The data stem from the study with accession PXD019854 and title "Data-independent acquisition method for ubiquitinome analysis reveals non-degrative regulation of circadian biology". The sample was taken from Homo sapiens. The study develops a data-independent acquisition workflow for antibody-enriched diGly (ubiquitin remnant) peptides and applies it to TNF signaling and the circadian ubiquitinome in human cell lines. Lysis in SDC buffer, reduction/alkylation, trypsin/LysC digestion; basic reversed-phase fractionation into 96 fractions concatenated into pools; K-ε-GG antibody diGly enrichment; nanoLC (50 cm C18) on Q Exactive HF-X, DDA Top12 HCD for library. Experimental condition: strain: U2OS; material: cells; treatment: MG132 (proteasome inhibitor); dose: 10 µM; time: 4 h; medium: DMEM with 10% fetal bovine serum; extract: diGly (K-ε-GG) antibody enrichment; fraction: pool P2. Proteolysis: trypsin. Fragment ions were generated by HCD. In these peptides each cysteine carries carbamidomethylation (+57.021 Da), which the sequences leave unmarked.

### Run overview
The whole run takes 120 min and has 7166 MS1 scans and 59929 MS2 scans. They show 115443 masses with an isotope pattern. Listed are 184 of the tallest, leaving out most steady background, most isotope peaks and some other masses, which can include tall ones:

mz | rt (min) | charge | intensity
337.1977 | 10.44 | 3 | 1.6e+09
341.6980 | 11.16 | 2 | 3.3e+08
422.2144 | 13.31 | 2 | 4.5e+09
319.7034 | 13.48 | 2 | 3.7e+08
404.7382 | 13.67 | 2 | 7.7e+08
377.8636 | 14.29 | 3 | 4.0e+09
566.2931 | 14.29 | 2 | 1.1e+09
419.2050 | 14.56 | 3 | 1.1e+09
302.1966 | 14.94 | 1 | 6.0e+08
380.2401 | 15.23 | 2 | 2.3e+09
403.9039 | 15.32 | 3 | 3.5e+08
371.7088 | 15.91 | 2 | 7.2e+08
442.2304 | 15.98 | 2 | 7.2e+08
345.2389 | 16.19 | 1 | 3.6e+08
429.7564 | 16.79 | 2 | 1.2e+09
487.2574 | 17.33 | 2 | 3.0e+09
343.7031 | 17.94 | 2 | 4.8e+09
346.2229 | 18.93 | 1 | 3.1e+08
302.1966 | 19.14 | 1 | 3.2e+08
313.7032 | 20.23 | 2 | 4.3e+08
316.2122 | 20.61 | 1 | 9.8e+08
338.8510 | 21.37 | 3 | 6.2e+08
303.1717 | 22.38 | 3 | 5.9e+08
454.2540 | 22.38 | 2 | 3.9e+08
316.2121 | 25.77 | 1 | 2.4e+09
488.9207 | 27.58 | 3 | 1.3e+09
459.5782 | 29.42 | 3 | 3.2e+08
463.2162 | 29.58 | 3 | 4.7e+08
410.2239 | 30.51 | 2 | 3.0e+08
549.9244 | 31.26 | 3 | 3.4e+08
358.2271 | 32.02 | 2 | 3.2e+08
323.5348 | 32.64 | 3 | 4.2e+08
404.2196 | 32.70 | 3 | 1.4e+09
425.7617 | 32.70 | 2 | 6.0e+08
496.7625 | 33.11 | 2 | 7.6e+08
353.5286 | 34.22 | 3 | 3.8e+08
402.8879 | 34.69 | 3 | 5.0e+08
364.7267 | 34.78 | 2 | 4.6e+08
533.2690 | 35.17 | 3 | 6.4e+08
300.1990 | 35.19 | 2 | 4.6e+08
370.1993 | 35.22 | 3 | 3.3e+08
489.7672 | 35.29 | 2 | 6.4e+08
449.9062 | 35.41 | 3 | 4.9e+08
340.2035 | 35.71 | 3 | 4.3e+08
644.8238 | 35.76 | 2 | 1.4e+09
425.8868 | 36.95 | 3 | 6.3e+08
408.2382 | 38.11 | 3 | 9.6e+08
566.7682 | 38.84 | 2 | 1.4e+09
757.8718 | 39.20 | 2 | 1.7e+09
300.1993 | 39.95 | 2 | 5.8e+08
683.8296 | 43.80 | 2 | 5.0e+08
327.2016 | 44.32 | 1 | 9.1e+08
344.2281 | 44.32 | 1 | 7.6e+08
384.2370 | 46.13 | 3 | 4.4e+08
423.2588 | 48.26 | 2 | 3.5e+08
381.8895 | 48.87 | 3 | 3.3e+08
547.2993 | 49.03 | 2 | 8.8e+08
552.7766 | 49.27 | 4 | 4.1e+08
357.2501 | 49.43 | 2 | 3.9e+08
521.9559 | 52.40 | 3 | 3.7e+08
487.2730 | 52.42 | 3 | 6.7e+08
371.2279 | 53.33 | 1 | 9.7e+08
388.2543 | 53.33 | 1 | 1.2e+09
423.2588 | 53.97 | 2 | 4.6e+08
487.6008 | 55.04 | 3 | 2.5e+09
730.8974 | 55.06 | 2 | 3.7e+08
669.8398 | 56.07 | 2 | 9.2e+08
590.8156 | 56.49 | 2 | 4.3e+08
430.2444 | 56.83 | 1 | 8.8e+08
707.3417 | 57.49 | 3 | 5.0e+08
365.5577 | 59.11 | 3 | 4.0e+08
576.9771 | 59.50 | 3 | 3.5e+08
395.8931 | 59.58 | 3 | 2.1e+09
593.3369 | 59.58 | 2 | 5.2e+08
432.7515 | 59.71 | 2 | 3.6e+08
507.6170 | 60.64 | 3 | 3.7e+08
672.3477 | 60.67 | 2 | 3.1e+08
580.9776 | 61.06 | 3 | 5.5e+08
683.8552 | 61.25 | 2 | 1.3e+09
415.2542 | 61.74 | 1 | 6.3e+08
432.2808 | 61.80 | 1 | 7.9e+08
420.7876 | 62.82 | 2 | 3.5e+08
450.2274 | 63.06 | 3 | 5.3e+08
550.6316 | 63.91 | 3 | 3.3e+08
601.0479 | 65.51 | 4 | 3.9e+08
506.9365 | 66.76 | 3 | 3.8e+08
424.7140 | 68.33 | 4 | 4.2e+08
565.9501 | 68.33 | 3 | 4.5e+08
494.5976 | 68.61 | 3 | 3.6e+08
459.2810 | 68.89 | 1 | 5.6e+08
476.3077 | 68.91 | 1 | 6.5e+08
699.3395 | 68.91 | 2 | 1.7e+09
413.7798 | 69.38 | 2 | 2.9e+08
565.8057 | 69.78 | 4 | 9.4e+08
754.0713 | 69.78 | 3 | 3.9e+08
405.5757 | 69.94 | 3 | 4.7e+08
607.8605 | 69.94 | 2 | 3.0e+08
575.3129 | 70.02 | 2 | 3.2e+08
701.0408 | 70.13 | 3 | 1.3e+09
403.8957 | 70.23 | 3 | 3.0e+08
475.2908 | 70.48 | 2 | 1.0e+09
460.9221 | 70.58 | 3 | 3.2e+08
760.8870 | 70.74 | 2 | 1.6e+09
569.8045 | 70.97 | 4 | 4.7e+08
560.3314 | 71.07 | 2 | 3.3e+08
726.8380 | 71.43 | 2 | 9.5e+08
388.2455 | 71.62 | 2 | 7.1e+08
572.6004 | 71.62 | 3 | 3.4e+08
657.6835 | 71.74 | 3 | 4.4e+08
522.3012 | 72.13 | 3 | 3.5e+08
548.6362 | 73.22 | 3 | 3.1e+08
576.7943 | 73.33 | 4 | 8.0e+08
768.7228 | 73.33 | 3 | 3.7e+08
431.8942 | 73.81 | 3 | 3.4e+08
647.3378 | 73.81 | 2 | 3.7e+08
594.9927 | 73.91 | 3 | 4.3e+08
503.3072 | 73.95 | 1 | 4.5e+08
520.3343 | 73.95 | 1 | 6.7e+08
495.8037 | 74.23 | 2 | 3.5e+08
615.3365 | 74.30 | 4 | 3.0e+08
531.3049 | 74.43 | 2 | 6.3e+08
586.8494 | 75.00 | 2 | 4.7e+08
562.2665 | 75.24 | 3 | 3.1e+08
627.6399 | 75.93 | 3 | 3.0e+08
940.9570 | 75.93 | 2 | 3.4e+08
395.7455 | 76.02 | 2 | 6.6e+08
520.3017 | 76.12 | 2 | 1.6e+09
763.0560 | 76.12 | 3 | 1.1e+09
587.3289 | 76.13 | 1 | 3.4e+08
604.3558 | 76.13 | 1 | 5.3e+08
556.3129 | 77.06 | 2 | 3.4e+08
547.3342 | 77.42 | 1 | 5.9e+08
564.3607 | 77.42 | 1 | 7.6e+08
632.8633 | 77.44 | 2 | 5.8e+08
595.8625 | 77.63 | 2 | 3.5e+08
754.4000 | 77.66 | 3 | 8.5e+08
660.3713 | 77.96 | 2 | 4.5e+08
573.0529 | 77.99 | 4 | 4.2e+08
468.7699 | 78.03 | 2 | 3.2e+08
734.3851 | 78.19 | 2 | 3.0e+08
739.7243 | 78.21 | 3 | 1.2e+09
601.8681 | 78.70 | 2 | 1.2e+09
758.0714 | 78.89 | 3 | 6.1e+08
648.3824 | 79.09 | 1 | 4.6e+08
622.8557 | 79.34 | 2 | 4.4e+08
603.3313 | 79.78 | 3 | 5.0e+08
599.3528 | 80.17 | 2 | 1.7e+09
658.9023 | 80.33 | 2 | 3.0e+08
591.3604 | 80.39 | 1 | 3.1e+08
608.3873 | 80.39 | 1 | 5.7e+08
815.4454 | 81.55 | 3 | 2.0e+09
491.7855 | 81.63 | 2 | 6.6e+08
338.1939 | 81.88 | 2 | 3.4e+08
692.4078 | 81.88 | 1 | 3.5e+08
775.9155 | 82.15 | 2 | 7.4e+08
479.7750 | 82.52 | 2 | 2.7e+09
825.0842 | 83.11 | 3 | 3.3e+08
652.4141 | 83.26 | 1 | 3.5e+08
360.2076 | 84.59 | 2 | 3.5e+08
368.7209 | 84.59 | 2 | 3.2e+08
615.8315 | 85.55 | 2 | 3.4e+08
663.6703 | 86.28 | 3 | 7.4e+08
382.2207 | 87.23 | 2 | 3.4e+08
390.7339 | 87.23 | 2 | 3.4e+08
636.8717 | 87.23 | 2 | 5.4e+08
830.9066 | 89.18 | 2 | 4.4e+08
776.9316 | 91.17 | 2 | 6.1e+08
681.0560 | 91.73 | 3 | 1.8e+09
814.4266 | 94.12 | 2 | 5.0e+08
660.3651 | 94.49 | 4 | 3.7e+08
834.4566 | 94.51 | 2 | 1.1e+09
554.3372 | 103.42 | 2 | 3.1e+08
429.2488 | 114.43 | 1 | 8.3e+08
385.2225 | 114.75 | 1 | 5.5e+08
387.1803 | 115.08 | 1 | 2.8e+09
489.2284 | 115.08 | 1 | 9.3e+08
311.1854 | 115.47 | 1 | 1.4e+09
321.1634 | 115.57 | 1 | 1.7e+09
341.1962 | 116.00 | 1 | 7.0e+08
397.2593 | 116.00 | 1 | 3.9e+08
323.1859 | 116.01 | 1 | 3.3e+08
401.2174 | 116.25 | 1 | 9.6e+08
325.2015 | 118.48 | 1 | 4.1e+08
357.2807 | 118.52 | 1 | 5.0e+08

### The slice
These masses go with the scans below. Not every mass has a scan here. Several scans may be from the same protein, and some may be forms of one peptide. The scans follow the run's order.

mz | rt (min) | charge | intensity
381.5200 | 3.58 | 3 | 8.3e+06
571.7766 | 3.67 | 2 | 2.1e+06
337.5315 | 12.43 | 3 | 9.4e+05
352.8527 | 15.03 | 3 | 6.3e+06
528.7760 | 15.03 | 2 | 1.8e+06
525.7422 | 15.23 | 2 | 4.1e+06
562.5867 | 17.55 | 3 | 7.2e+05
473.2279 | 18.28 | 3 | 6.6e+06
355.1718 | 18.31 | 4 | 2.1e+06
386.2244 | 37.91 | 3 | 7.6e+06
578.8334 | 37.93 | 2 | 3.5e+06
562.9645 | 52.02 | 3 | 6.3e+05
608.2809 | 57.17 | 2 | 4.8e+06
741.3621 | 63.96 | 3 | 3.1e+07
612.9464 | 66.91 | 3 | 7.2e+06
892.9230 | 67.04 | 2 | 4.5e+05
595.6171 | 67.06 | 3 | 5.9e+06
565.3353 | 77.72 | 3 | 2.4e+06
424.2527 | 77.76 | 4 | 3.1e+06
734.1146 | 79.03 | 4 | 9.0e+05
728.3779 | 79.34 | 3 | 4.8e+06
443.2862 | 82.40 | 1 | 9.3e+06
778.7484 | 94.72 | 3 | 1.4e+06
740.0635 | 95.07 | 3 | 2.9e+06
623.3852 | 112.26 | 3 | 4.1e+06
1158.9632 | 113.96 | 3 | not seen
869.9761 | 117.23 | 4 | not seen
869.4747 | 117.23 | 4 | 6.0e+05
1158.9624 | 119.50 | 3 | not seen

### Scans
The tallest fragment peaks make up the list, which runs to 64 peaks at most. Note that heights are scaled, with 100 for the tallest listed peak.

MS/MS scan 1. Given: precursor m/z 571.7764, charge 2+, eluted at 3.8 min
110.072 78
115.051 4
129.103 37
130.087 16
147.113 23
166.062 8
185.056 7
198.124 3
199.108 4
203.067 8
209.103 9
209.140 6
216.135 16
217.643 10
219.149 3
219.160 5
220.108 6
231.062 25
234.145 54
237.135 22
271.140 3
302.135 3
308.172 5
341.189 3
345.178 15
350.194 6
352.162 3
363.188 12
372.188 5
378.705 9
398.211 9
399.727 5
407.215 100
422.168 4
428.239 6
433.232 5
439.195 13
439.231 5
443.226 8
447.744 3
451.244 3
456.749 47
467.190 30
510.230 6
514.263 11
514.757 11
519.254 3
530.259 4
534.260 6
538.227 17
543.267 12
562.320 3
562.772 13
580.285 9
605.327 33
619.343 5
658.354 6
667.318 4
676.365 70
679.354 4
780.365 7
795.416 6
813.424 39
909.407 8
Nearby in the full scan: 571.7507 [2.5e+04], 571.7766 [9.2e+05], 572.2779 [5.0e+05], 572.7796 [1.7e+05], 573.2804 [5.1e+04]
Assignments:
- 147.113: y1 +K
- 234.145: y2 +S
- 363.188: y3 +E
- 605.327: y4 +K(+114.04)
- 676.365: y5 +A
- 813.424: y6 +H
- 407.215: y6^2
- 456.749: y7^2 +V
- 514.263: y8^2 +D
- 231.062: b2 +DD
- 467.190: b4 +VH
- 538.227: b5 +A
- 780.365: b6 +K(+114.04)
- 909.407: b7 +E
- 129.103: y1-H2O
- 130.087: y1-NH3
- 216.135: y2-H2O
- 345.178: y3-H2O
- 658.354: y5-H2O
- 795.416: y6-H2O
- 398.211: y6-H2O^2
- 447.744: y7-H2O^2
- 203.067: a2
- 302.135: a3
- 439.195: a4
- 510.230: a5
- 562.772: precursor-H2O^2
- 209.103: HA internal
- 209.140: VH-CO internal
- 237.135: VH internal
- 308.172: VHA internal
- 352.162: DVH internal
- 372.188: K(+114.04)E internal
- 443.226: AK(+114.04)E internal
- 451.244: HAK(+114.04) internal
- 530.259: AK(+114.04)ES internal
- 580.285: HAK(+114.04)E internal
- 110.072: imm(H)
Possible peptides:
  DDVHAK(+114.04)ESK (0.99)

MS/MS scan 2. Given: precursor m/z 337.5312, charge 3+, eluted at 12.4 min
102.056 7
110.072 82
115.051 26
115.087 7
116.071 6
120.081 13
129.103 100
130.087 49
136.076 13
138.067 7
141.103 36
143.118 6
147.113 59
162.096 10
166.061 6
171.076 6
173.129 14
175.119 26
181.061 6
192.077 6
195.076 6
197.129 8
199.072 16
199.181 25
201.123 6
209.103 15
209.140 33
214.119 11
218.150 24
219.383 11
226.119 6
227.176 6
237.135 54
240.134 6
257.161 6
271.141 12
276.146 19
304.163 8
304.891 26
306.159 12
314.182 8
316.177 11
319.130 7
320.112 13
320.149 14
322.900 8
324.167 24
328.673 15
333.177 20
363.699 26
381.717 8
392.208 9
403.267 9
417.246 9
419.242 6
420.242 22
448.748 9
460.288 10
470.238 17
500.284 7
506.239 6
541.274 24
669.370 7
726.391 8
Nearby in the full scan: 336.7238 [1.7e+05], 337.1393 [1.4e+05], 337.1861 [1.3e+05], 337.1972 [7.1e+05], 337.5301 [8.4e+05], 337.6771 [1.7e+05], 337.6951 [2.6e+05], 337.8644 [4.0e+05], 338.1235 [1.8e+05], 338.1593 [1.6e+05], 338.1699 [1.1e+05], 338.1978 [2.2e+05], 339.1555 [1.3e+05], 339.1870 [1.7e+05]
Assignments:
- 147.113: y1 +K
- 218.150: y2 +A
- 460.288: y3 +K(+114.04)
- 237.135: b2 +HV
- 324.167: b3 +S
- 129.103: y1-H2O
- 130.087: y1-NH3
- 201.123: y2-NH3
- 306.159: b3-H2O
- 419.242: b4-H2O
- 209.140: a2
- 110.072: imm(H)
Possible peptides:
  HVSLNK(+114.04)AK (0.95)

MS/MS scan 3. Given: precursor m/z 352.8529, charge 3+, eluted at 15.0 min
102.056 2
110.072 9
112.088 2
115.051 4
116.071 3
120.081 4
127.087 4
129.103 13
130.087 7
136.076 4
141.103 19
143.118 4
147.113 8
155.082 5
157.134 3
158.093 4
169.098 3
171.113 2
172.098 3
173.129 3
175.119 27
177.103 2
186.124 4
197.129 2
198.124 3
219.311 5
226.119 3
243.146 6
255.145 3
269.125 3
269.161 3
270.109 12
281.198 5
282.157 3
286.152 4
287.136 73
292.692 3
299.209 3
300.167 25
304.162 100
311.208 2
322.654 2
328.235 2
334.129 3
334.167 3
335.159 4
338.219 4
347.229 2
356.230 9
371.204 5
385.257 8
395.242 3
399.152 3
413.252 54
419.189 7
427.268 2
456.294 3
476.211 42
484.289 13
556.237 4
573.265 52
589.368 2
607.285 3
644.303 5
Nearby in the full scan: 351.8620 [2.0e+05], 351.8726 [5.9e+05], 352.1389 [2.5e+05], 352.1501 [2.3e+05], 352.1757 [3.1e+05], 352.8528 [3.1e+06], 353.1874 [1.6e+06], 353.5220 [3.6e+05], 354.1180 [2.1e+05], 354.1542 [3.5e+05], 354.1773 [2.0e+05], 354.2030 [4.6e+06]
Assignments:
- 175.119: y1 +R
- 304.162: y2 +E
- 419.189: y3 +D
- 476.211: y4 +G
- 573.265: y5 +P
- 287.136: y5^2
- 644.303: y6 +A
- 322.654: y6^2
- 300.167: b2 +K(+114.04)G
- 413.252: b3 +I
- 484.289: b4 +A
- 158.093: y1-NH3
- 286.152: y2-H2O
- 556.237: y5-NH3
- 282.157: b2-H2O
- 395.242: b3-H2O
- 198.124: b3-H2O^2
- 385.257: a3
- 456.294: a4
- 127.087: PG-CO internal
- 141.103: AP-CO internal
- 143.118: GI-CO internal
- 155.082: PG internal
- 169.098: AP internal
- 171.113: GI internal
- 226.119: APG internal
- 270.109: PGD internal
- 399.152: PGDE internal
- 102.056: imm(E)
- 112.088: imm(R-NH3)
Possible peptides:
  K(+114.04)GIAPGDER (0.99)

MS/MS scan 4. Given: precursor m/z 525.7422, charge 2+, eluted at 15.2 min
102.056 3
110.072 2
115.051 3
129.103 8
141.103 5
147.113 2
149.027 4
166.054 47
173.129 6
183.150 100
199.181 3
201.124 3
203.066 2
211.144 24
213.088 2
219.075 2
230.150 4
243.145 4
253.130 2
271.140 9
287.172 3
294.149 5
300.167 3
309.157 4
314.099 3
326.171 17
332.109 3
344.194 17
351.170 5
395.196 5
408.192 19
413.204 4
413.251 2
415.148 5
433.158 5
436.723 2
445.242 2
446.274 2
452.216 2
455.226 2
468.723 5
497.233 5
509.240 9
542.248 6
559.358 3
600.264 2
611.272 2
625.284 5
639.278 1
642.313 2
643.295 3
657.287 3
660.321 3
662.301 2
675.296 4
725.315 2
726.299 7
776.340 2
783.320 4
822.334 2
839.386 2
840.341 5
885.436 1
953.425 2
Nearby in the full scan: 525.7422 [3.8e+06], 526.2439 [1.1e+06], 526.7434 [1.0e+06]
Assignments:
- 166.054: y1 +M(+15.99)
- 408.192: y2 +K(+114.04)
- 509.240: y3 +T
- 203.066: b2 +DS
- 413.204: b4 +PL
- 542.248: b5 +E
- 643.295: b6 +T
- 885.436: b7 +K(+114.04)
- 344.194: y2-CH4SO
- 445.242: y3-CH4SO
- 395.196: b4-H2O
- 625.284: b6-H2O
- 102.056: imm(E)
Possible peptides:
  DSPLETK(+114.04)M(+15.99) (0.99)

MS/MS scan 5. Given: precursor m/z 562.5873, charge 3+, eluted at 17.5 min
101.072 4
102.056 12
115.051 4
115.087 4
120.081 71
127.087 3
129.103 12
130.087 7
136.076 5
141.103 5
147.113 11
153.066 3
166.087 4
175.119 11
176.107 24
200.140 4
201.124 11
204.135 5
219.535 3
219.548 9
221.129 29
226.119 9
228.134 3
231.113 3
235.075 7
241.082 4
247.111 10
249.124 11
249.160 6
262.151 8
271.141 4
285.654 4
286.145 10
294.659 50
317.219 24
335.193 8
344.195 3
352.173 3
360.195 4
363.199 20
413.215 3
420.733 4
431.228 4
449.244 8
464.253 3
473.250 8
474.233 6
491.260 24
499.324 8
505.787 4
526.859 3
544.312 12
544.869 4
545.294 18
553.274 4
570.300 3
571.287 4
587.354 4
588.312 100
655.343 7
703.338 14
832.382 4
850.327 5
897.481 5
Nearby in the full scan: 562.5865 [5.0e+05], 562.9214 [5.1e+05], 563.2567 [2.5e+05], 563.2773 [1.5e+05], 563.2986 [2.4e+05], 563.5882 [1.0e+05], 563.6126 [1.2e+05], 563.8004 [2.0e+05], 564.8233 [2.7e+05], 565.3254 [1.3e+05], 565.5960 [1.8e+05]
Assignments:
- 175.119: y1 +R
- 262.151: y2 +S
- 363.199: y3 +T
- 588.312: y5 +PQ
- 294.659: y5^2
- 703.338: y6 +D
- 352.173: y6^2
- 832.382: y7 +E
- 491.260: b4
- 570.300: y5-H2O
- 571.287: y5-NH3
- 285.654: y5-H2O^2
- 286.145: y5-NH3^2
- 473.250: b4-H2O
- 474.233: b4-NH3
- 221.129: FT-CO internal
- 226.119: PQ internal
- 231.113: FT-H2O internal
- 235.075: SM(+15.99) internal
- 249.124: FT internal
- 464.253: FTKS internal
- 101.072: imm(Q)
- 102.056: imm(E)
- 120.081: imm(F)
Possible peptides:
  NFTKSM(+15.99)EEDPQTSR (0.99)

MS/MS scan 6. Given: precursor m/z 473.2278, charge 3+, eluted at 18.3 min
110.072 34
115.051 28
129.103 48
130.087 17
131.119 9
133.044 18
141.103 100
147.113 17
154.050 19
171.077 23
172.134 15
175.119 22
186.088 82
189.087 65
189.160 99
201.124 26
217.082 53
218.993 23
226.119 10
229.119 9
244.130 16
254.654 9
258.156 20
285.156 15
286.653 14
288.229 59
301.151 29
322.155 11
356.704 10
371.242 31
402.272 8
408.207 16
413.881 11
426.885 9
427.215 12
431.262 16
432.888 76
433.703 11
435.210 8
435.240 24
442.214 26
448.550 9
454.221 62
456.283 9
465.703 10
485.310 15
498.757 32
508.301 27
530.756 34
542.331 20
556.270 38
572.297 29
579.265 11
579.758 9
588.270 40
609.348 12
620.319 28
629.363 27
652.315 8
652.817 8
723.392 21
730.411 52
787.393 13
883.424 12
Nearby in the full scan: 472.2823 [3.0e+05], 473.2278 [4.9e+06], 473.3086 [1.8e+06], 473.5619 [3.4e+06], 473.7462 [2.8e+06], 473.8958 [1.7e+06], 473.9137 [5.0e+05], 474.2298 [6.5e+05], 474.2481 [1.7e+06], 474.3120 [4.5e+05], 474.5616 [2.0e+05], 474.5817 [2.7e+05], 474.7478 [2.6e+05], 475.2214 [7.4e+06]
Assignments:
- 175.119: y1 +R
- 322.155: y2 +M(+15.99)
- 435.240: y3 +L
- 572.297: y4 +H
- 286.653: y4^2
- 787.393: y6 +NT
- 530.756: y8^2 +LC
- 588.270: y9^2 +D
- 258.156: y2-CH4SO
- 371.242: y3-CH4SO
- 508.301: y4-CH4SO
- 254.654: y4-CH4SO^2
- 609.348: y5-CH4SO
- 723.392: y6-CH4SO
- 883.424: y7-CH4SO
- 465.703: y7-NH3^2
- 498.757: y8-CH4SO^2
- 556.270: y9-CH4SO^2
- 579.265: y9-H2O^2
- 579.758: y9-NH3^2
- 171.077: b2-NH3^2
- 110.072: imm(H)
- 133.044: imm(C(cam))
Possible peptides:
  K(+114.04)DLCNTHLM(+15.99)R (0.99)

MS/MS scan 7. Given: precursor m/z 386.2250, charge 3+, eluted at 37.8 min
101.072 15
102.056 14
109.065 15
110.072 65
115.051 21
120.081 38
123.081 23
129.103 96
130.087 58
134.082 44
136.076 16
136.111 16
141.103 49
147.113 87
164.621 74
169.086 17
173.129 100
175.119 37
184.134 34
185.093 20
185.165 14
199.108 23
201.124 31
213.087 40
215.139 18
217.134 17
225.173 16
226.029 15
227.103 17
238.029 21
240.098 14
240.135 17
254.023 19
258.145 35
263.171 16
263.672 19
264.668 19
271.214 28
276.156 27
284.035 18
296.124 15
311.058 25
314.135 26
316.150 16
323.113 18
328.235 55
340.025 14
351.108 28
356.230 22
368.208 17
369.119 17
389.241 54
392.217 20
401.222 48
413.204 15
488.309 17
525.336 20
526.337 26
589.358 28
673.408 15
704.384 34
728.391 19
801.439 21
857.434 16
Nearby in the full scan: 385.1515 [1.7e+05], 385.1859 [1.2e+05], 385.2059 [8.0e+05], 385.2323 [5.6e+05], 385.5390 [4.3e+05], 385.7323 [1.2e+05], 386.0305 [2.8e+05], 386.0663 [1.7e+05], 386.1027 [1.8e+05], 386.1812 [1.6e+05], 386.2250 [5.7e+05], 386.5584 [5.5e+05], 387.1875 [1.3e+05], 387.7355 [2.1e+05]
Assignments:
- 147.113: y1 +K
- 276.156: y2 +E
- 389.241: y3 +L
- 488.309: y4 +V
- 589.358: y5 +T
- 704.384: y6 +D
- 801.439: y7 +P
- 401.222: y7^2
- 356.230: b2 +K(+114.04)I
- 129.103: y1-H2O
- 130.087: y1-NH3
- 258.145: y2-H2O
- 392.217: y7-H2O^2
- 328.235: a2
- 296.124: PDT-H2O internal
- 314.135: PDT internal
- 316.150: DTV internal
- 413.204: PDTV internal
- 102.056: imm(E)
Possible peptides:
  K(+114.04)IPDTVLEK (0.99)

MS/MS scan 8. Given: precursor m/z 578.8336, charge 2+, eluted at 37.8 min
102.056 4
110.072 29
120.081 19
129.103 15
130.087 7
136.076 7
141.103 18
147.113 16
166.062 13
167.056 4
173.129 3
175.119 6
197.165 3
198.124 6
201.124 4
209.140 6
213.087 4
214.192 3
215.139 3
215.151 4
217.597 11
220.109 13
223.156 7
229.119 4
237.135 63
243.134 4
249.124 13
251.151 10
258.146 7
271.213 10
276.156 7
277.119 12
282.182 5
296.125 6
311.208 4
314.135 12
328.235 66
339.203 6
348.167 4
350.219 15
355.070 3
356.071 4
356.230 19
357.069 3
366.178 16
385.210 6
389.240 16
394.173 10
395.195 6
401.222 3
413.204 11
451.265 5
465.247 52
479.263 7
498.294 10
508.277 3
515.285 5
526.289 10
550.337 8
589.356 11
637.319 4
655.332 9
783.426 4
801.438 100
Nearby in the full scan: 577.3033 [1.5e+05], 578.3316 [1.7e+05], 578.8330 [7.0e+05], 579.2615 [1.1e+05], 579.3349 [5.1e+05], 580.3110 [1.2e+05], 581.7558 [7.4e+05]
The same neutral mass as scan 7, in a different charge state and at about the same time. The peaks in common include scan 7's b2, y1, y2, y3, y5, y7 and y7^2.
Assignments:
- 147.113: y1 +K
- 276.156: y2 +E
- 389.240: y3 +L
- 589.356: y5 +TV
- 801.438: y7 +PD
- 401.222: y7^2
- 356.230: b2 +K(+114.04)I
- 129.103: y1-H2O
- 130.087: y1-NH3
- 258.146: y2-H2O
- 783.426: y7-H2O
- 339.203: b2-NH3
- 215.151: a1
- 328.235: a2
- 296.125: PDT-H2O internal
- 314.135: PDT internal
- 413.204: PDTV internal
- 526.289: PDTVL internal
- 655.332: PDTVLE internal
- 102.056: imm(E)
Possible peptides:
  K(+114.04)IPDTVLEK (0.99)

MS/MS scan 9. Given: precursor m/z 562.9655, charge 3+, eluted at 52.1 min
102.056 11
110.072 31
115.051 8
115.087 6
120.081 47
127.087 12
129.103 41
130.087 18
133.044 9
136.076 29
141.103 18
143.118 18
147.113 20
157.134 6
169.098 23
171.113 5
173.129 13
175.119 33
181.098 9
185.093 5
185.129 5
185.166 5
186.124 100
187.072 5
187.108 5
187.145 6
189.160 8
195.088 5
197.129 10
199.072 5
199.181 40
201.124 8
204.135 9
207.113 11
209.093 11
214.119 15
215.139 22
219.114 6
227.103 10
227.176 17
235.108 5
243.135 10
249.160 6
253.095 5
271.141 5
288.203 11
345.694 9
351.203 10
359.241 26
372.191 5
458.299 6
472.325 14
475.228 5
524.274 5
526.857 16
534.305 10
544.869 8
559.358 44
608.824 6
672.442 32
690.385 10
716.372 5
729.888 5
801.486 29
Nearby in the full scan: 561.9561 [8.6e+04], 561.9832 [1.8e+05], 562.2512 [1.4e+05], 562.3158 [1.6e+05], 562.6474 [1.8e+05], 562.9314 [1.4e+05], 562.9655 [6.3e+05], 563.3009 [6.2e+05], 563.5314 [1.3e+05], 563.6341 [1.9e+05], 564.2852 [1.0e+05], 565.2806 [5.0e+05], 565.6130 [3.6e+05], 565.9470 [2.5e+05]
Assignments:
- 175.119: y1 +R
- 288.203: y2 +I
- 359.241: y3 +A
- 472.325: y4 +I
- 559.358: y5 +S
- 672.442: y6 +L
- 801.486: y7 +E
- 214.119: b2 +NV
- 186.124: a2
- 102.056: imm(E)
Possible peptides:
  NVDSNNK(+114.04)ELSIAIR (0.99)

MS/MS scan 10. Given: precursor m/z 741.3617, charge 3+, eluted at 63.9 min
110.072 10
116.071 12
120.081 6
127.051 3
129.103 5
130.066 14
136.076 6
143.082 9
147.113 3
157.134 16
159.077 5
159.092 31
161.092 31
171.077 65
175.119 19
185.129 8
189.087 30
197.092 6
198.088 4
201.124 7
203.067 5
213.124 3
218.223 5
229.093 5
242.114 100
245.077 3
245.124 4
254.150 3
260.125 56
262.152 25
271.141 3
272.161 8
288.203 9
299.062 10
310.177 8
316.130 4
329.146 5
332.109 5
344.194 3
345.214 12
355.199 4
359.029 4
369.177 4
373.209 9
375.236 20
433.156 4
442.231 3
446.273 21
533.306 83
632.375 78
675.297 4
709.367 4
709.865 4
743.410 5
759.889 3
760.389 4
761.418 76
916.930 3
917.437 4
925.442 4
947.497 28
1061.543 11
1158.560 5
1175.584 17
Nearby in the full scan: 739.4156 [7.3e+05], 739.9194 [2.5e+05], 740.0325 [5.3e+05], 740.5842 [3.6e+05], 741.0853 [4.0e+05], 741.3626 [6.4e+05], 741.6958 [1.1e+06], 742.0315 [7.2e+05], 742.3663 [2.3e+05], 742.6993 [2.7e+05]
Assignments:
- 175.119: y1 +R
- 262.152: y2 +S
- 375.236: y3 +L
- 446.273: y4 +A
- 533.306: y5 +S
- 632.375: y6 +V
- 761.418: y7 +E
- 947.497: y8 +W
- 1061.543: y9 +N
- 1175.584: y10 +N
- 709.367: y11^2 +K(+114.04)
- 759.889: y12^2 +T
- 925.442: y15^2 +SDE
- 189.087: b2 +TS
- 260.125: b3 +A
- 373.209: b4 +L
- 245.124: y2-NH3
- 743.410: y7-H2O
- 1158.560: y10-NH3
- 916.930: y15-NH3^2
- 171.077: b2-H2O
- 242.114: b3-H2O
- 355.199: b4-H2O
- 442.231: b5-H2O
- 161.092: a2
- 345.214: a4
- 157.134: AL-CO internal
- 159.077: SA internal
- 185.129: AL internal
- 201.124: LS internal
- 203.067: SD internal
- 229.093: NN internal
- 245.077: DE internal
- 254.150: SAL-H2O internal
- 272.161: SAL internal
- 316.130: WE internal
- 332.109: SDE internal
- 344.194: TK(+114.04) internal
- 433.156: SDET internal
- 159.092: imm(W)
- 709.865: y11^2 isotope
- 760.389: y12^2 isotope
- 917.437: y15-NH3^2 isotope
Possible peptides:
  TSALSDETK(+114.04)NNWEVSALSR (0.99)

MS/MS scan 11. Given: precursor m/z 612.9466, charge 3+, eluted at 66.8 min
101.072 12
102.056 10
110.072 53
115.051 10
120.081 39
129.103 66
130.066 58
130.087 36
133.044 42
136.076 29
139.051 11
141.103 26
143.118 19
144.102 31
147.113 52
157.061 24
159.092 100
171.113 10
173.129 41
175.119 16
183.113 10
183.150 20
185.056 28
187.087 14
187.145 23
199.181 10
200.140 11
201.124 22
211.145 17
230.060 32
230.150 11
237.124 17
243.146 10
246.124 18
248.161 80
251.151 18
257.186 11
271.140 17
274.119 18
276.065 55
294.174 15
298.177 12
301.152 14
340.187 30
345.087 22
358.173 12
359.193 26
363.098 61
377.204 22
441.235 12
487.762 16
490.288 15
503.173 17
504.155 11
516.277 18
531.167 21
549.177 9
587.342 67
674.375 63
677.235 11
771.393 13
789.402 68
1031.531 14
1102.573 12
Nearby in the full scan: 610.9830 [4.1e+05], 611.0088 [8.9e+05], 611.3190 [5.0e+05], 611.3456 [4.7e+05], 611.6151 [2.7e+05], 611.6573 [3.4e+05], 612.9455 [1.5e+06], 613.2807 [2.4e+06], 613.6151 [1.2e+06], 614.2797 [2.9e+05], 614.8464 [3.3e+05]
Assignments:
- 147.113: y1 +K
- 248.161: y2 +T
- 377.204: y3 +E
- 490.288: y4 +L
- 587.342: y5 +P
- 294.174: y5^2
- 674.375: y6 +S
- 789.402: y7 +D
- 1031.531: y8 +K(+114.04)
- 516.277: y8^2
- 1102.573: y9 +A
- 276.065: b2 +CD
- 363.098: b3 +S
- 549.177: b4 +W
- 129.103: y1-H2O
- 130.087: y1-NH3
- 230.150: y2-H2O
- 359.193: y3-H2O
- 771.393: y7-H2O
- 345.087: b3-H2O
- 531.167: b4-H2O
- 133.044: a1
- 183.150: PL-CO internal
- 211.145: PL internal
- 246.124: SW-CO internal
- 274.119: SW internal
- 298.177: SPL internal
- 340.187: PLE internal
- 358.173: K(+114.04)D internal
- 441.235: PLET internal
- 102.056: imm(E)
- 159.092: imm(W)
Possible peptides:
  CDSWWAK(+114.04)DSPLETK (0.99)

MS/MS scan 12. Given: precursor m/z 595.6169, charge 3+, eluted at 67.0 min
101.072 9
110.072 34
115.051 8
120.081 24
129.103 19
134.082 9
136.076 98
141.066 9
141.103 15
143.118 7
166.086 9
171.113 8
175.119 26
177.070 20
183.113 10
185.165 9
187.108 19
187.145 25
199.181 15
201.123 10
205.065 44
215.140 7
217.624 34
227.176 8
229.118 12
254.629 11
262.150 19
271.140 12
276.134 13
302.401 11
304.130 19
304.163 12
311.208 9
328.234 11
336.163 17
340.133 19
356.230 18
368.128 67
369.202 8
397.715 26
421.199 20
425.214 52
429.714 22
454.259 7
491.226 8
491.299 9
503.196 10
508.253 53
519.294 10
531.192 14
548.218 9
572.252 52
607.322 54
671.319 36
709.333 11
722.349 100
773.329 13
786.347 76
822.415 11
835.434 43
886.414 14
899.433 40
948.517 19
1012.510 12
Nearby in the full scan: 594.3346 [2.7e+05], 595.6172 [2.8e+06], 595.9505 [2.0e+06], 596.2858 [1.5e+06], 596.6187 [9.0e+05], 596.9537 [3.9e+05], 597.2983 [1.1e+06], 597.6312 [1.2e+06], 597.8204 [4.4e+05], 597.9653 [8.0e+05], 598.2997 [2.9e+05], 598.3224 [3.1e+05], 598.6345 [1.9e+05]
Assignments:
- 175.119: y1 +R
- 262.150: y2 +S
- 425.214: y3 +Y
- 572.252: y4 +M(+15.99)
- 671.319: y5 +V
- 336.163: y5^2
- 786.347: y6 +D
- 899.433: y7 +L
- 1012.510: y8 +I
- 205.065: b2 +M(+15.99)G
- 368.128: b3 +Y
- 531.192: b4 +Y
- 773.329: b5 +K(+114.04)
- 886.414: b6 +I
- 508.253: y4-CH4SO
- 607.322: y5-CH4SO
- 304.163: y5-CH4SO^2
- 722.349: y6-CH4SO
- 835.434: y7-CH4SO
- 948.517: y8-CH4SO
- 141.066: b2-CH4SO
- 304.130: b3-CH4SO
- 709.333: b5-CH4SO
- 822.415: b6-CH4SO
- 177.070: a2
- 340.133: a3
- 503.196: a4
- 199.181: IL-CO internal
- 201.123: LD-CO internal
- 227.176: IL internal
- 229.118: LD internal
- 328.234: K(+114.04)I-CO internal
- 356.230: K(+114.04)I internal
- 519.294: YK(+114.04)I internal
- 136.076: imm(Y)
Possible peptides:
  M(+15.99)GYYK(+114.04)ILDVM(+15.99)YSR (0.99)

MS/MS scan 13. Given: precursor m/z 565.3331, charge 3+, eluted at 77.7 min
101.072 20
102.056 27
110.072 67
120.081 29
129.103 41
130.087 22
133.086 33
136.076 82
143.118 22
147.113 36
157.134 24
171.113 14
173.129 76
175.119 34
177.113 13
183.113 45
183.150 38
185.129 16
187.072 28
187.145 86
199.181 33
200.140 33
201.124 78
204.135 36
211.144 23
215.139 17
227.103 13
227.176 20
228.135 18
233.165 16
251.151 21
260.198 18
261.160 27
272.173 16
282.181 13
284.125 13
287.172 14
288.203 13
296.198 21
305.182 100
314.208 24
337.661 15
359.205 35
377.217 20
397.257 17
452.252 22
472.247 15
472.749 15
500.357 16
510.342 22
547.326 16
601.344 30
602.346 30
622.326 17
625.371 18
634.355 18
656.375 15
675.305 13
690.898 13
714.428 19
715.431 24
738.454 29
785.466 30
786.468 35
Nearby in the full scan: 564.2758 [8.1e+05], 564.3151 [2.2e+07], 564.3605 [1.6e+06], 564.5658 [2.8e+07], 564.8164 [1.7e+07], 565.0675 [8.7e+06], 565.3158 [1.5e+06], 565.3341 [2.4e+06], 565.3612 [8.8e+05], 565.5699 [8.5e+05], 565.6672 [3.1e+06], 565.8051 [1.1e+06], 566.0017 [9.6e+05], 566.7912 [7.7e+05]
Assignments:
- 147.113: y1 +K
- 260.198: y2 +L
- 397.257: y3 +H
- 510.342: y4 +L
- 625.371: y5 +D
- 738.454: y6 +L
- 634.355: y10^2
- 690.898: y11^2 +L
- 201.124: b2 +IS
- 314.208: b3 +L
- 129.103: y1-H2O
- 130.087: y1-NH3
- 183.113: b2-H2O
- 296.198: b3-H2O
- 173.129: a2
- 110.072: imm(H)
Possible peptides:
  ISLLADTK(+114.04)LDLHLK (0.99)

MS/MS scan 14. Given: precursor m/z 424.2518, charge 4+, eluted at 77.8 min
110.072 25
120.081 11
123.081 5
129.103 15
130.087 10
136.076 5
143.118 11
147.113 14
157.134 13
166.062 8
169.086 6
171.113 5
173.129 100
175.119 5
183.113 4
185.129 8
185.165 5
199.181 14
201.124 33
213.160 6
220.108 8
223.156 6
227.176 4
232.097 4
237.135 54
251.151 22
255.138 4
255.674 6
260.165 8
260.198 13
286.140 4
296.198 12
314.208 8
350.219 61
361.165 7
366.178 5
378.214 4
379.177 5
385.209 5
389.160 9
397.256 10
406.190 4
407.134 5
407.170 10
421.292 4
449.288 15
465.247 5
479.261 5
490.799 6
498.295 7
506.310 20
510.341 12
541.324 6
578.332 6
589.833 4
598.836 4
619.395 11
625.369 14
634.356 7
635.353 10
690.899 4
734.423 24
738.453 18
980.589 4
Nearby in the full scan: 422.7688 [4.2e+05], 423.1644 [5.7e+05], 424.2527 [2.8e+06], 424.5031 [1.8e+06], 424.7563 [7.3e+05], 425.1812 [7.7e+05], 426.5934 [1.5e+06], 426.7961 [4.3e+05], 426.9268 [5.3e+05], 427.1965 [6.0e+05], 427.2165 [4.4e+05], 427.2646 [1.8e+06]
The same neutral mass as scan 13, in a different charge state and at about the same time. Recurring here: that scan's y1, y2, y3, y4, y5, y6, y10^2 and y11^2.
Assignments:
- 147.113: y1 +K
- 260.198: y2 +L
- 397.256: y3 +H
- 510.341: y4 +L
- 255.674: y4^2
- 625.369: y5 +D
- 738.453: y6 +L
- 980.589: y7 +K(+114.04)
- 490.799: y7^2
- 541.324: y8^2 +T
- 598.836: y9^2 +D
- 634.356: y10^2 +A
- 690.899: y11^2 +L
- 201.124: b2 +IS
- 314.208: b3 +L
- 129.103: y1-H2O
- 130.087: y1-NH3
- 589.833: y9-H2O^2
- 183.113: b2-H2O
- 296.198: b3-H2O
- 173.129: a2
- 157.134: LA-CO internal
- 185.129: LA internal
- 199.181: LL-CO internal
- 223.156: LH-CO internal
- 227.176: LL internal
- 251.151: LH internal
- 366.178: DLH internal
- 479.261: LDLH internal
- 110.072: imm(H)
Possible peptides:
  ISLLADTK(+114.04)LDLHLK (0.99)

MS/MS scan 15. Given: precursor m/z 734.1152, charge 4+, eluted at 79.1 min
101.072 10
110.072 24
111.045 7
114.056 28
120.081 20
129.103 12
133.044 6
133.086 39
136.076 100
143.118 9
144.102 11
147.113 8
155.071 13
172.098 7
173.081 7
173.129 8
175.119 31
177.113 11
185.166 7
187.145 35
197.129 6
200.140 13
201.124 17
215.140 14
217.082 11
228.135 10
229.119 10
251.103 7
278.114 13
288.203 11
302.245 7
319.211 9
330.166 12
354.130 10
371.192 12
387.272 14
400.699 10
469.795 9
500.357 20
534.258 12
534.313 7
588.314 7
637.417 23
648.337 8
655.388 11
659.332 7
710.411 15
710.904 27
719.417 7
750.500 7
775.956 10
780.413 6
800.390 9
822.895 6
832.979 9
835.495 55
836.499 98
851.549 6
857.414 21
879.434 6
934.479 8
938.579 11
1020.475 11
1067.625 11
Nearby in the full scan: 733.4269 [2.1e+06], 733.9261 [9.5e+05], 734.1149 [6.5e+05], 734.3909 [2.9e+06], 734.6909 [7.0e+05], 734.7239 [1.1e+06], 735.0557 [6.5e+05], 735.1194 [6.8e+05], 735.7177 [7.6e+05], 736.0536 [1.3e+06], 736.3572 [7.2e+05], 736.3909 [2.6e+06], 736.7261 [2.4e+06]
Assignments:
- 175.119: y1 +R
- 588.314: y5
- 800.390: y7 +PD
- 400.699: y7^2
- 857.414: y8 +G
- 1020.475: y9 +Y
- 101.072: imm(Q)
- 133.044: imm(C(cam))
- 136.076: imm(Y)
Possible peptides:
  EK(+114.04)ITAQSIEELCAVNLYGPDAQVDR (0.60)
  something unlisted (0.40)

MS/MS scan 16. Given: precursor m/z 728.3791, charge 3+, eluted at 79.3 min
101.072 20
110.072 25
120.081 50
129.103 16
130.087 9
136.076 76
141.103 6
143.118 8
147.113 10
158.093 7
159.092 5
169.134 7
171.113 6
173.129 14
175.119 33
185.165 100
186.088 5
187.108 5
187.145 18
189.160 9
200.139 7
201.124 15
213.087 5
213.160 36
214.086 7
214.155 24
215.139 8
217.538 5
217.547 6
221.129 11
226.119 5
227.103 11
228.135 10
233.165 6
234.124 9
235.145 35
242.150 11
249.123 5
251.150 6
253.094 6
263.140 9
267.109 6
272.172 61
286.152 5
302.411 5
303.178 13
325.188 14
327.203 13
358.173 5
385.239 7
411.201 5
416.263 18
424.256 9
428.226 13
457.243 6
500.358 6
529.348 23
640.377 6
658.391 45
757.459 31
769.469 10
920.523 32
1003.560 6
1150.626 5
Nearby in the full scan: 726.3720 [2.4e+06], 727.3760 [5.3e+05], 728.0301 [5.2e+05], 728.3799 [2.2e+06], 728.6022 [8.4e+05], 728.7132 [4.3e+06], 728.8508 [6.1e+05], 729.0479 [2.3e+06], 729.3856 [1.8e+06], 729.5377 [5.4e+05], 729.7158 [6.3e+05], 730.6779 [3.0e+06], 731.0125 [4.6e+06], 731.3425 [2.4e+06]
Assignments:
- 175.119: y1 +R
- 303.178: y2 +Q
- 416.263: y3 +I
- 529.348: y4 +L
- 658.391: y5 +E
- 757.459: y6 +V
- 920.523: y7 +Y
- 213.160: b2 +VI
- 327.203: b3 +N
- 640.377: b5 +AK(+114.04)
- 158.093: y1-NH3
- 286.152: y2-NH3
- 1003.560: y8-CH4SO
- 1150.626: y9-CH4SO
- 185.165: a2
- 186.088: NA internal
- 200.139: IN-CO internal
- 214.155: IQ-CO internal
- 228.135: IN internal
- 235.145: YV-CO internal
- 242.150: IQ internal
- 263.140: YV internal
- 358.173: K(+114.04)D internal
- 428.226: NAK(+114.04) internal
- 457.243: K(+114.04)DV internal
- 101.072: imm(Q)
- 120.081: imm(F)
- 136.076: imm(Y)
Possible peptides:
  VINAK(+114.04)DVDFM(+15.99)YVELIQR (0.99)

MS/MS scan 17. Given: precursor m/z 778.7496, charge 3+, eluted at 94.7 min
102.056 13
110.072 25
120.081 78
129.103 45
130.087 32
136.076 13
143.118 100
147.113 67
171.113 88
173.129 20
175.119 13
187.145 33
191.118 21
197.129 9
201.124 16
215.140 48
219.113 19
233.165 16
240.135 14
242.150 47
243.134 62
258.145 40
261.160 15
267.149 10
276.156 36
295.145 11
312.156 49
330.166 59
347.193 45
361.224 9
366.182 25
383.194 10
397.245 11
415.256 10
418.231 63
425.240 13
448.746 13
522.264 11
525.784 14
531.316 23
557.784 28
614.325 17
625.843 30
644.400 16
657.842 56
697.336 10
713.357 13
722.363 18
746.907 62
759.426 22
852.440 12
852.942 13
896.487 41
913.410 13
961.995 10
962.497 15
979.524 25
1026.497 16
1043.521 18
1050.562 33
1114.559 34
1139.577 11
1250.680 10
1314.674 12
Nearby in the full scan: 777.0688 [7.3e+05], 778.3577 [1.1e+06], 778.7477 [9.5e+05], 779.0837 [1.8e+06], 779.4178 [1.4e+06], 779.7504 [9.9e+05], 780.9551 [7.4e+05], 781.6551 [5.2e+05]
Assignments:
- 147.113: y1 +K
- 276.156: y2 +E
- 347.193: y3 +A
- 418.231: y4 +A
- 531.316: y5 +I
- 644.400: y6 +I
- 759.426: y7 +D
- 896.487: y8 +H
- 448.746: y8^2
- 1043.521: y9 +M(+15.99)
- 522.264: y9^2
- 1114.559: y10 +A
- 557.784: y10^2
- 614.325: y11^2 +I
- 1314.674: y12 +S
- 657.842: y12^2
- 722.363: y13^2 +E
- 852.440: y15^2 +FL
- 129.103: y1-H2O
- 130.087: y1-NH3
- 258.145: y2-H2O
- 330.166: y3-NH3
- 979.524: y9-CH4SO
- 1026.497: y9-NH3
- 1050.562: y10-CH4SO
- 525.784: y10-CH4SO^2
- 1250.680: y12-CH4SO
- 625.843: y12-CH4SO^2
- 713.357: y13-H2O^2
- 143.118: AV-CO internal
- 171.113: AV internal
- 173.129: SI-CO internal
- 191.118: AF-CO internal
- 201.124: SI internal
- 215.140: LE-CO internal
- 219.113: AF internal
- 233.165: FL-CO internal
- 242.150: AVA internal
- 243.134: LE internal
- 261.160: FL internal
- 267.149: FF-CO internal
- 295.145: FF internal
- 366.182: AFF internal
- 102.056: imm(E)
- 110.072: imm(H)
- 120.081: imm(F)
- 852.942: y15^2 isotope
Possible peptides:
  K(+114.04)AVAFFLESIAM(+15.99)HDIIAAEK (0.90)

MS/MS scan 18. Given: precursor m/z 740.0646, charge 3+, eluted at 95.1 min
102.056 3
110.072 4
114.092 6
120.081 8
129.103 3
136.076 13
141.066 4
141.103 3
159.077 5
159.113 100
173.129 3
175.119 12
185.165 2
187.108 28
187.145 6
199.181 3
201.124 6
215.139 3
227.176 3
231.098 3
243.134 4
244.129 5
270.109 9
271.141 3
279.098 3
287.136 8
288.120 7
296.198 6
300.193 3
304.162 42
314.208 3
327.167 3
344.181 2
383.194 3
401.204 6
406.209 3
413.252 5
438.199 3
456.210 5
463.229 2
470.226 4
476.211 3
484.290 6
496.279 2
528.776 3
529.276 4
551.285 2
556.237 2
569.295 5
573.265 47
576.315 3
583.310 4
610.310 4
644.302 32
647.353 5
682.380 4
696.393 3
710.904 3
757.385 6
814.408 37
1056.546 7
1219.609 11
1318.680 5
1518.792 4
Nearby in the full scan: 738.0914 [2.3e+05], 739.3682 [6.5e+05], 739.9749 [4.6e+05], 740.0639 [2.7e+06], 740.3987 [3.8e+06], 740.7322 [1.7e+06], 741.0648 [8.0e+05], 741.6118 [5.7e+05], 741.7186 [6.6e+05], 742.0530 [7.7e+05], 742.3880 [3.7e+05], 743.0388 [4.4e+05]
Against scan 3, this peptide measures about 1161.64 Da heavier. The peaks in common include that scan's y1, y2, y4, y5, y5^2 and y6.
Assignments:
- 175.119: y1 +R
- 304.162: y2 +E
- 476.211: y4 +GD
- 573.265: y5 +P
- 287.136: y5^2
- 644.302: y6 +A
- 757.385: y7 +I
- 814.408: y8 +G
- 1056.546: y9 +K(+114.04)
- 528.776: y9^2
- 1219.609: y10 +Y
- 610.310: y10^2
- 1318.680: y11 +V
- 1518.792: y13 +SL
- 187.108: b2 +SV
- 244.129: b3 +G
- 556.237: y5-NH3
- 327.167: b4-H2O
- 456.210: b5-H2O
- 569.295: b6-H2O
- 682.380: b7-H2O
- 159.113: a2
- 141.066: GT-H2O internal
- 159.077: GT internal
- 173.129: LS-CO internal
- 199.181: LL-CO internal
- 201.124: LS internal
- 215.139: EL-CO internal
- 227.176: LL internal
- 231.098: TE internal
- 243.134: EL internal
- 270.109: PGD internal
- 288.120: GTE internal
- 296.198: LLS-H2O internal
- 300.193: SLV internal
- 314.208: LLS internal
- 344.181: TEL internal
- 401.204: GTEL internal
- 406.209: YK(+114.04) internal
- 413.252: K(+114.04)GI internal
- 463.229: YK(+114.04)G internal
- 484.290: K(+114.04)GIA internal
- 576.315: YK(+114.04)GI internal
- 102.056: imm(E)
- 136.076: imm(Y)
- 529.276: y9^2 isotope
Possible peptides:
  SVGTELLSLVYK(+114.04)GIAPGDER (0.99)

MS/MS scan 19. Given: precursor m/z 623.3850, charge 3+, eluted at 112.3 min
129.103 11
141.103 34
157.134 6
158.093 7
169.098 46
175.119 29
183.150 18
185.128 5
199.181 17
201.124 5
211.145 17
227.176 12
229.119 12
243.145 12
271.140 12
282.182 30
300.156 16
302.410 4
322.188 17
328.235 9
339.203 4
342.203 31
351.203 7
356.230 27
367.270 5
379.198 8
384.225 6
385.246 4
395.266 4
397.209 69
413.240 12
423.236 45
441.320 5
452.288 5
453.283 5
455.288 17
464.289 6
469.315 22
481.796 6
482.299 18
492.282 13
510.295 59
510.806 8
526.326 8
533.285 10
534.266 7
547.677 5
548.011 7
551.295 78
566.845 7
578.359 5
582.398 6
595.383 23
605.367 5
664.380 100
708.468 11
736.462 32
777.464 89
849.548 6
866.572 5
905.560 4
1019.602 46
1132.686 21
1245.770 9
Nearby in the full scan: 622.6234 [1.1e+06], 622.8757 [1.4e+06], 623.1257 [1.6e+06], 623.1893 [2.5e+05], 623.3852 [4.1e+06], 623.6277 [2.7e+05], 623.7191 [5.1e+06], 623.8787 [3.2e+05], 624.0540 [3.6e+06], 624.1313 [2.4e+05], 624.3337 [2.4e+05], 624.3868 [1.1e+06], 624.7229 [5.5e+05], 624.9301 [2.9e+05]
Assignments:
- 175.119: y1 +R
- 322.188: y2 +F
- 423.236: y3 +T
- 551.295: y4 +Q
- 664.380: y5 +L
- 777.464: y6 +L
- 1019.602: y7 +K(+114.04)
- 1132.686: y8 +I
- 566.845: y8^2
- 1245.770: y9 +L
- 211.145: b2 +IP
- 282.182: b3 +A
- 395.266: b4 +L
- 510.295: b5 +D
- 736.462: b7 +LL
- 849.548: b8 +I
- 158.093: y1-NH3
- 533.285: y4-H2O
- 534.266: y4-NH3
- 492.282: b5-H2O
- 605.367: b6-H2O
- 183.150: a2
- 367.270: a4
- 482.299: a5
- 708.468: a7
- 141.103: PA-CO internal
- 157.134: AL-CO internal
- 169.098: PA internal
- 185.128: AL internal
- 199.181: LL-CO internal
- 201.124: LD-CO internal
- 227.176: LL internal
- 229.119: LD internal
- 300.156: ALD internal
- 328.235: IK(+114.04)-CO internal
- 342.203: LDL internal
- 356.230: IK(+114.04) internal
- 397.209: PALD internal
- 413.240: ALDL internal
- 455.288: LDLL internal
- 469.315: LIK(+114.04) internal
- 582.398: LLIK(+114.04) internal
Possible peptides:
  IPALDLLIK(+114.04)LLQTFR (0.99)

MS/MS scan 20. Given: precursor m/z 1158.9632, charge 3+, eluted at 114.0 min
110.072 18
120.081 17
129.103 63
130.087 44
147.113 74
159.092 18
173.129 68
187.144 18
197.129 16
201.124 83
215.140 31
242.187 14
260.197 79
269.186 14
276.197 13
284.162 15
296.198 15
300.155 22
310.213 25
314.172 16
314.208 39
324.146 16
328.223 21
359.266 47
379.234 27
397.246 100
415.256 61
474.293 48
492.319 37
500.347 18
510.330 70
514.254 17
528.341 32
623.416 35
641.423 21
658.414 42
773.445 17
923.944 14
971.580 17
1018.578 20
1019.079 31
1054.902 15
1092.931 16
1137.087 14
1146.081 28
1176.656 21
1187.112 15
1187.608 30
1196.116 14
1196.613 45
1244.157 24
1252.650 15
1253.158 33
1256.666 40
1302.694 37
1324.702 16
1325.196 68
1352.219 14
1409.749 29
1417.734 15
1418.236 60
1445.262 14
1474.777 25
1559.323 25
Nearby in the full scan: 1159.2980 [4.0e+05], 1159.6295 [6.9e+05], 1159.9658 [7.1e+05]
Assignments:
- 147.113: y1 +K
- 260.197: y2 +L
- 359.266: y3 +V
- 474.293: y4 +D
- 658.414: y6 +AI
- 773.445: y7 +D
- 971.580: y9 +VV
- 1018.578: y18^2
- 1417.734: y24^2
- 201.124: b2 +SL
- 314.208: b3 +L
- 415.256: b4 +T
- 528.341: b5 +L
- 641.423: b6 +L
- 1324.702: b11
- 1196.116: b20^2
- 1252.650: b21^2 +I
- 129.103: y1-H2O
- 130.087: y1-NH3
- 242.187: y2-H2O
- 296.198: b3-H2O
- 397.246: b4-H2O
- 510.330: b5-H2O
- 623.416: b6-H2O
- 1137.087: b19-NH3^2
- 1187.112: b20-H2O^2
- 1187.608: b20-NH3^2
- 173.129: a2
- 500.347: a5
- 187.144: LT-CO internal
- 197.129: LT-H2O internal
- 215.140: LT internal
- 300.155: LDA internal
- 310.213: LLT-H2O internal
- 314.172: VVD internal
- 324.146: WH internal
- 328.223: LLT internal
- 110.072: imm(H)
- 120.081: imm(F)
- 159.092: imm(W)
- 1019.079: y18^2 isotope
- 1253.158: b21^2 isotope
Possible peptides:
  SLLTLLWHCSLDALREFFSTIVVDAIDVLK (0.99)

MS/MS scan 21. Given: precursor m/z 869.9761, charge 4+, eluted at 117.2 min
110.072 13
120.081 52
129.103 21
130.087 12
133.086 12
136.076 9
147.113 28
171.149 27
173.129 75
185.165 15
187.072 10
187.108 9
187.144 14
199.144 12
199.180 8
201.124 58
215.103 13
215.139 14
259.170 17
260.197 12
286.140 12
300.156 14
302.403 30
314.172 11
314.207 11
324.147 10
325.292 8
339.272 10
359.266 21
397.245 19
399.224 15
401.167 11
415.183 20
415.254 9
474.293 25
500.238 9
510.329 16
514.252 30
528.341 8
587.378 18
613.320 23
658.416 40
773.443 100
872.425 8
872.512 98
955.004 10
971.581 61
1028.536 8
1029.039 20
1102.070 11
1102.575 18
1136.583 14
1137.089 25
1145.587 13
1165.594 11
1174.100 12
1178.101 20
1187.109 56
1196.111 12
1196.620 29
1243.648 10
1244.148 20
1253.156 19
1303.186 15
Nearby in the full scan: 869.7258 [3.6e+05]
Assignments:
- 147.113: y1 +K
- 260.197: y2 +L
- 359.266: y3 +V
- 474.293: y4 +D
- 587.378: y5 +I
- 658.416: y6 +A
- 773.443: y7 +D
- 872.512: y8 +V
- 971.581: y9 +V
- 201.124: b2 +SL
- 314.207: b3 +L
- 415.254: b4 +T
- 528.341: b5 +L
- 955.004: b16^2
- 1028.536: b17^2 +F
- 1102.070: b18^2 +F
- 1145.587: b19^2 +S
- 1196.111: b20^2 +T
- 129.103: y1-H2O
- 130.087: y1-NH3
- 397.245: b4-H2O
- 510.329: b5-H2O
- 1136.583: b19-H2O^2
- 1137.089: b19-NH3^2
- 1187.109: b20-H2O^2
- 1243.648: b21-H2O^2
- 1244.148: b21-NH3^2
- 173.129: a2
- 171.149: VV-CO internal
- 187.072: DA internal
- 187.108: VD-CO internal
- 187.144: LT-CO internal
- 199.144: VV internal
- 215.103: VD internal
- 215.139: LT internal
- 286.140: VDA internal
- 300.156: LDA internal
- 314.172: VVD internal
- 324.147: WH internal
- 399.224: VDAI internal
- 415.183: DAID internal
- 110.072: imm(H)
- 120.081: imm(F)
- 1029.039: b17^2 isotope
- 1102.575: b18^2 isotope
- 1196.620: b20^2 isotope
Possible peptides:
  SLLTLLWHCSLDALREFFSTIVVDAIDVLK isolated at M+2 (0.99)

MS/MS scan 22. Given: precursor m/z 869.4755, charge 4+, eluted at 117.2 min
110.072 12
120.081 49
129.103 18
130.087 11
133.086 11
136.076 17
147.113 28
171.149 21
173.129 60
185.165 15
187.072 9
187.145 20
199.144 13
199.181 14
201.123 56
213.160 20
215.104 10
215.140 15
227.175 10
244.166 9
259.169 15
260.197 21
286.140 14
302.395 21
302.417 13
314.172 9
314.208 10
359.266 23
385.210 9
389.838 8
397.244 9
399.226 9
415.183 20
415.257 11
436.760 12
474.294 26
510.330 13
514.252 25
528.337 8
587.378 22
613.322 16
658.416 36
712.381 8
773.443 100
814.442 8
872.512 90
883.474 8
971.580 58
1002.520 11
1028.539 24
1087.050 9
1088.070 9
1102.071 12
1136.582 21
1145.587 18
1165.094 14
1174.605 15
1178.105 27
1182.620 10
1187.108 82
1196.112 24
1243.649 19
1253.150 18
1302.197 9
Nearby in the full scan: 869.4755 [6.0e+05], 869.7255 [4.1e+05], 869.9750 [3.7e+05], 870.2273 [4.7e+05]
The same neutral mass as scan 20, in a different charge state, but 3 min later. The peaks in common include scan 20's b20^2, y1, y2, y3, y4, y6, y7 and y9.
Assignments:
- 147.113: y1 +K
- 260.197: y2 +L
- 359.266: y3 +V
- 474.294: y4 +D
- 587.378: y5 +I
- 658.416: y6 +A
- 773.443: y7 +D
- 872.512: y8 +V
- 436.760: y8^2
- 971.580: y9 +V
- 883.474: y23^3
- 201.123: b2 +SL
- 314.208: b3 +L
- 415.257: b4 +T
- 528.337: b5 +L
- 1028.539: b17^2
- 1102.071: b18^2 +F
- 1145.587: b19^2 +S
- 1196.112: b20^2 +T
- 1302.197: b22^2 +IV
- 129.103: y1-H2O
- 130.087: y1-NH3
- 397.244: b4-H2O
- 510.330: b5-H2O
- 1136.582: b19-H2O^2
- 1187.108: b20-H2O^2
- 1243.649: b21-H2O^2
- 173.129: a2
- 171.149: VV-CO internal
- 185.165: IV-CO internal
- 187.072: DA internal
- 187.145: LT-CO internal
- 199.144: VV internal
- 199.181: LL-CO internal
- 213.160: IV internal
- 215.104: VD internal
- 215.140: LT internal
- 227.175: LL internal
- 286.140: VDA internal
- 314.172: VVD internal
- 385.210: VVDA internal
- 399.226: VDAI internal
- 415.183: DAID internal
- 110.072: imm(H)
- 120.081: imm(F)
Possible peptides:
  SLLTLLWHCSLDALREFFSTIVVDAIDVLK (0.99)

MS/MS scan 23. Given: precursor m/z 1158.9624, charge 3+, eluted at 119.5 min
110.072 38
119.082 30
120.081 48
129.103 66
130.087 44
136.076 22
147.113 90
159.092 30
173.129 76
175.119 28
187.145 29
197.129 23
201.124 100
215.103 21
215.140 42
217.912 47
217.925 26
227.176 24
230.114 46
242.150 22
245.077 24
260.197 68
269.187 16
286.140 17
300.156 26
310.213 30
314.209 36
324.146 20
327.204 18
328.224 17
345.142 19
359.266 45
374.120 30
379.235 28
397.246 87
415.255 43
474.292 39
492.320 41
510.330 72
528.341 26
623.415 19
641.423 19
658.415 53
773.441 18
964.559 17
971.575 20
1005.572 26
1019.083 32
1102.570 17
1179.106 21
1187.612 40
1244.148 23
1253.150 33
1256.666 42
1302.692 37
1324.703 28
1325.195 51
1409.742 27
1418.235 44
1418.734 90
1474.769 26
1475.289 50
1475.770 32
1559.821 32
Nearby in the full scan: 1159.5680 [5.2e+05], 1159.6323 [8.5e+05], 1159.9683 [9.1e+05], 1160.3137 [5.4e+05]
The same precursor as scan 20, but 6 min later. Recurring here: that scan's b11, y1, y2, y3, y4, y6, y7 and y9.
Assignments:
- 147.113: y1 +K
- 260.197: y2 +L
- 359.266: y3 +V
- 474.292: y4 +D
- 658.415: y6 +AI
- 773.441: y7 +D
- 971.575: y9 +VV
- 201.124: b2 +SL
- 314.209: b3 +L
- 415.255: b4 +T
- 528.341: b5 +L
- 641.423: b6 +L
- 964.559: b8 +WH
- 1324.703: b11 +CSL
- 129.103: y1-H2O
- 130.087: y1-NH3
- 397.246: b4-H2O
- 510.330: b5-H2O
- 623.415: b6-H2O
- 1244.148: b21-NH3^2
- 173.129: a2
- 187.145: LT-CO internal
- 197.129: LT-H2O internal
- 215.103: VD internal
- 215.140: LT internal
- 227.176: LL internal
- 286.140: VDA internal
- 300.156: LDA internal
- 310.213: LLT-H2O internal
- 324.146: WH internal
- 328.224: LLT internal
- 110.072: imm(H)
- 120.081: imm(F)
- 159.092: imm(W)
Possible peptides:
  SLLTLLWHCSLDALREFFSTIVVDAIDVLK (0.90)

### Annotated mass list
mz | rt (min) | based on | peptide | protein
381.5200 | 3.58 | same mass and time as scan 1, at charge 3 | DDVHAK(+114.04)ESK | PRKDC
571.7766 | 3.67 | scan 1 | DDVHAK(+114.04)ESK | PRKDC
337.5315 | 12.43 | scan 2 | HVSLNK(+114.04)AK | PRKDC
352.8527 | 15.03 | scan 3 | K(+114.04)GIAPGDER | PRKDC
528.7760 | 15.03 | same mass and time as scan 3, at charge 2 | K(+114.04)GIAPGDER | PRKDC
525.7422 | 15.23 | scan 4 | DSPLETK(+114.04)M(+15.99) | PRKDC
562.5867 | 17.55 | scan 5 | NFTKSM(+15.99)EEDPQTSR | PRKDC
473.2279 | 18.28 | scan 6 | K(+114.04)DLCNTHLM(+15.99)R | PRKDC
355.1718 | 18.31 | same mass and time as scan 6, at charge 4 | K(+114.04)DLCNTHLM(+15.99)R | PRKDC
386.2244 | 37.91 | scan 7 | K(+114.04)IPDTVLEK | PRKDC
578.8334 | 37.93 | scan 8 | K(+114.04)IPDTVLEK | PRKDC
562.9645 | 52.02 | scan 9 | NVDSNNK(+114.04)ELSIAIR | PRKDC
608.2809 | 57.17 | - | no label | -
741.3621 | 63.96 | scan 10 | TSALSDETK(+114.04)NNWEVSALSR | PRKDC
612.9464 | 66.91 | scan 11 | CDSWWAK(+114.04)DSPLETK | PRKDC
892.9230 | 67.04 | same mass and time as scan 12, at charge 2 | M(+15.99)GYYK(+114.04)ILDVM(+15.99)YSR | PRKDC
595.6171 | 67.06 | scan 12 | M(+15.99)GYYK(+114.04)ILDVM(+15.99)YSR | PRKDC
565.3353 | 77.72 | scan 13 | ISLLADTK(+114.04)LDLHLK | PRKDC
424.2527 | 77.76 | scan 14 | ISLLADTK(+114.04)LDLHLK | PRKDC
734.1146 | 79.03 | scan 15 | EK(+114.04)ITAQSIEELCAVNLYGPDAQVDR (uncertain) | PRKDC, if the peptide is right
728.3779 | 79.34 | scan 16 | VINAK(+114.04)DVDFM(+15.99)YVELIQR | PRKDC
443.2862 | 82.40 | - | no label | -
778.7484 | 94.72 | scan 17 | K(+114.04)AVAFFLESIAM(+15.99)HDIIAAEK | PRKDC
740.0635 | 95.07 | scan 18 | SVGTELLSLVYK(+114.04)GIAPGDER | PRKDC
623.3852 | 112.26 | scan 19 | IPALDLLIK(+114.04)LLQTFR | PRKDC
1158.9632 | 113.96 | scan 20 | SLLTLLWHCSLDALREFFSTIVVDAIDVLK | PRKDC
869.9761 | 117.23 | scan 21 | SLLTLLWHCSLDALREFFSTIVVDAIDVLK isolated at M+2 | PRKDC
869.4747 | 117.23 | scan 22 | SLLTLLWHCSLDALREFFSTIVVDAIDVLK | PRKDC
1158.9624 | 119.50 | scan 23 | SLLTLLWHCSLDALREFFSTIVVDAIDVLK | PRKDC

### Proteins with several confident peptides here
- Scans 1, 2, 3, 4, 5, 6, 7, 8, 9, 10, 11, 12, 13, 14, 16, 17, 18, 19, 20, 21, 22 and 23: 17 peptides of DNA-dependent protein kinase catalytic subunit (PRKDC, P78527). These scans cover residues 125-139, 165-173, 233-246, 351-364, 375-391, 802-820, 1142-1149, 1292-1311, 1361-1370, 1478-1497, 1629-1643, 1676-1689, 1823-1852, 1871-1883 and 1887-1895 of its 4128 residues. Scan 15 may belong here too.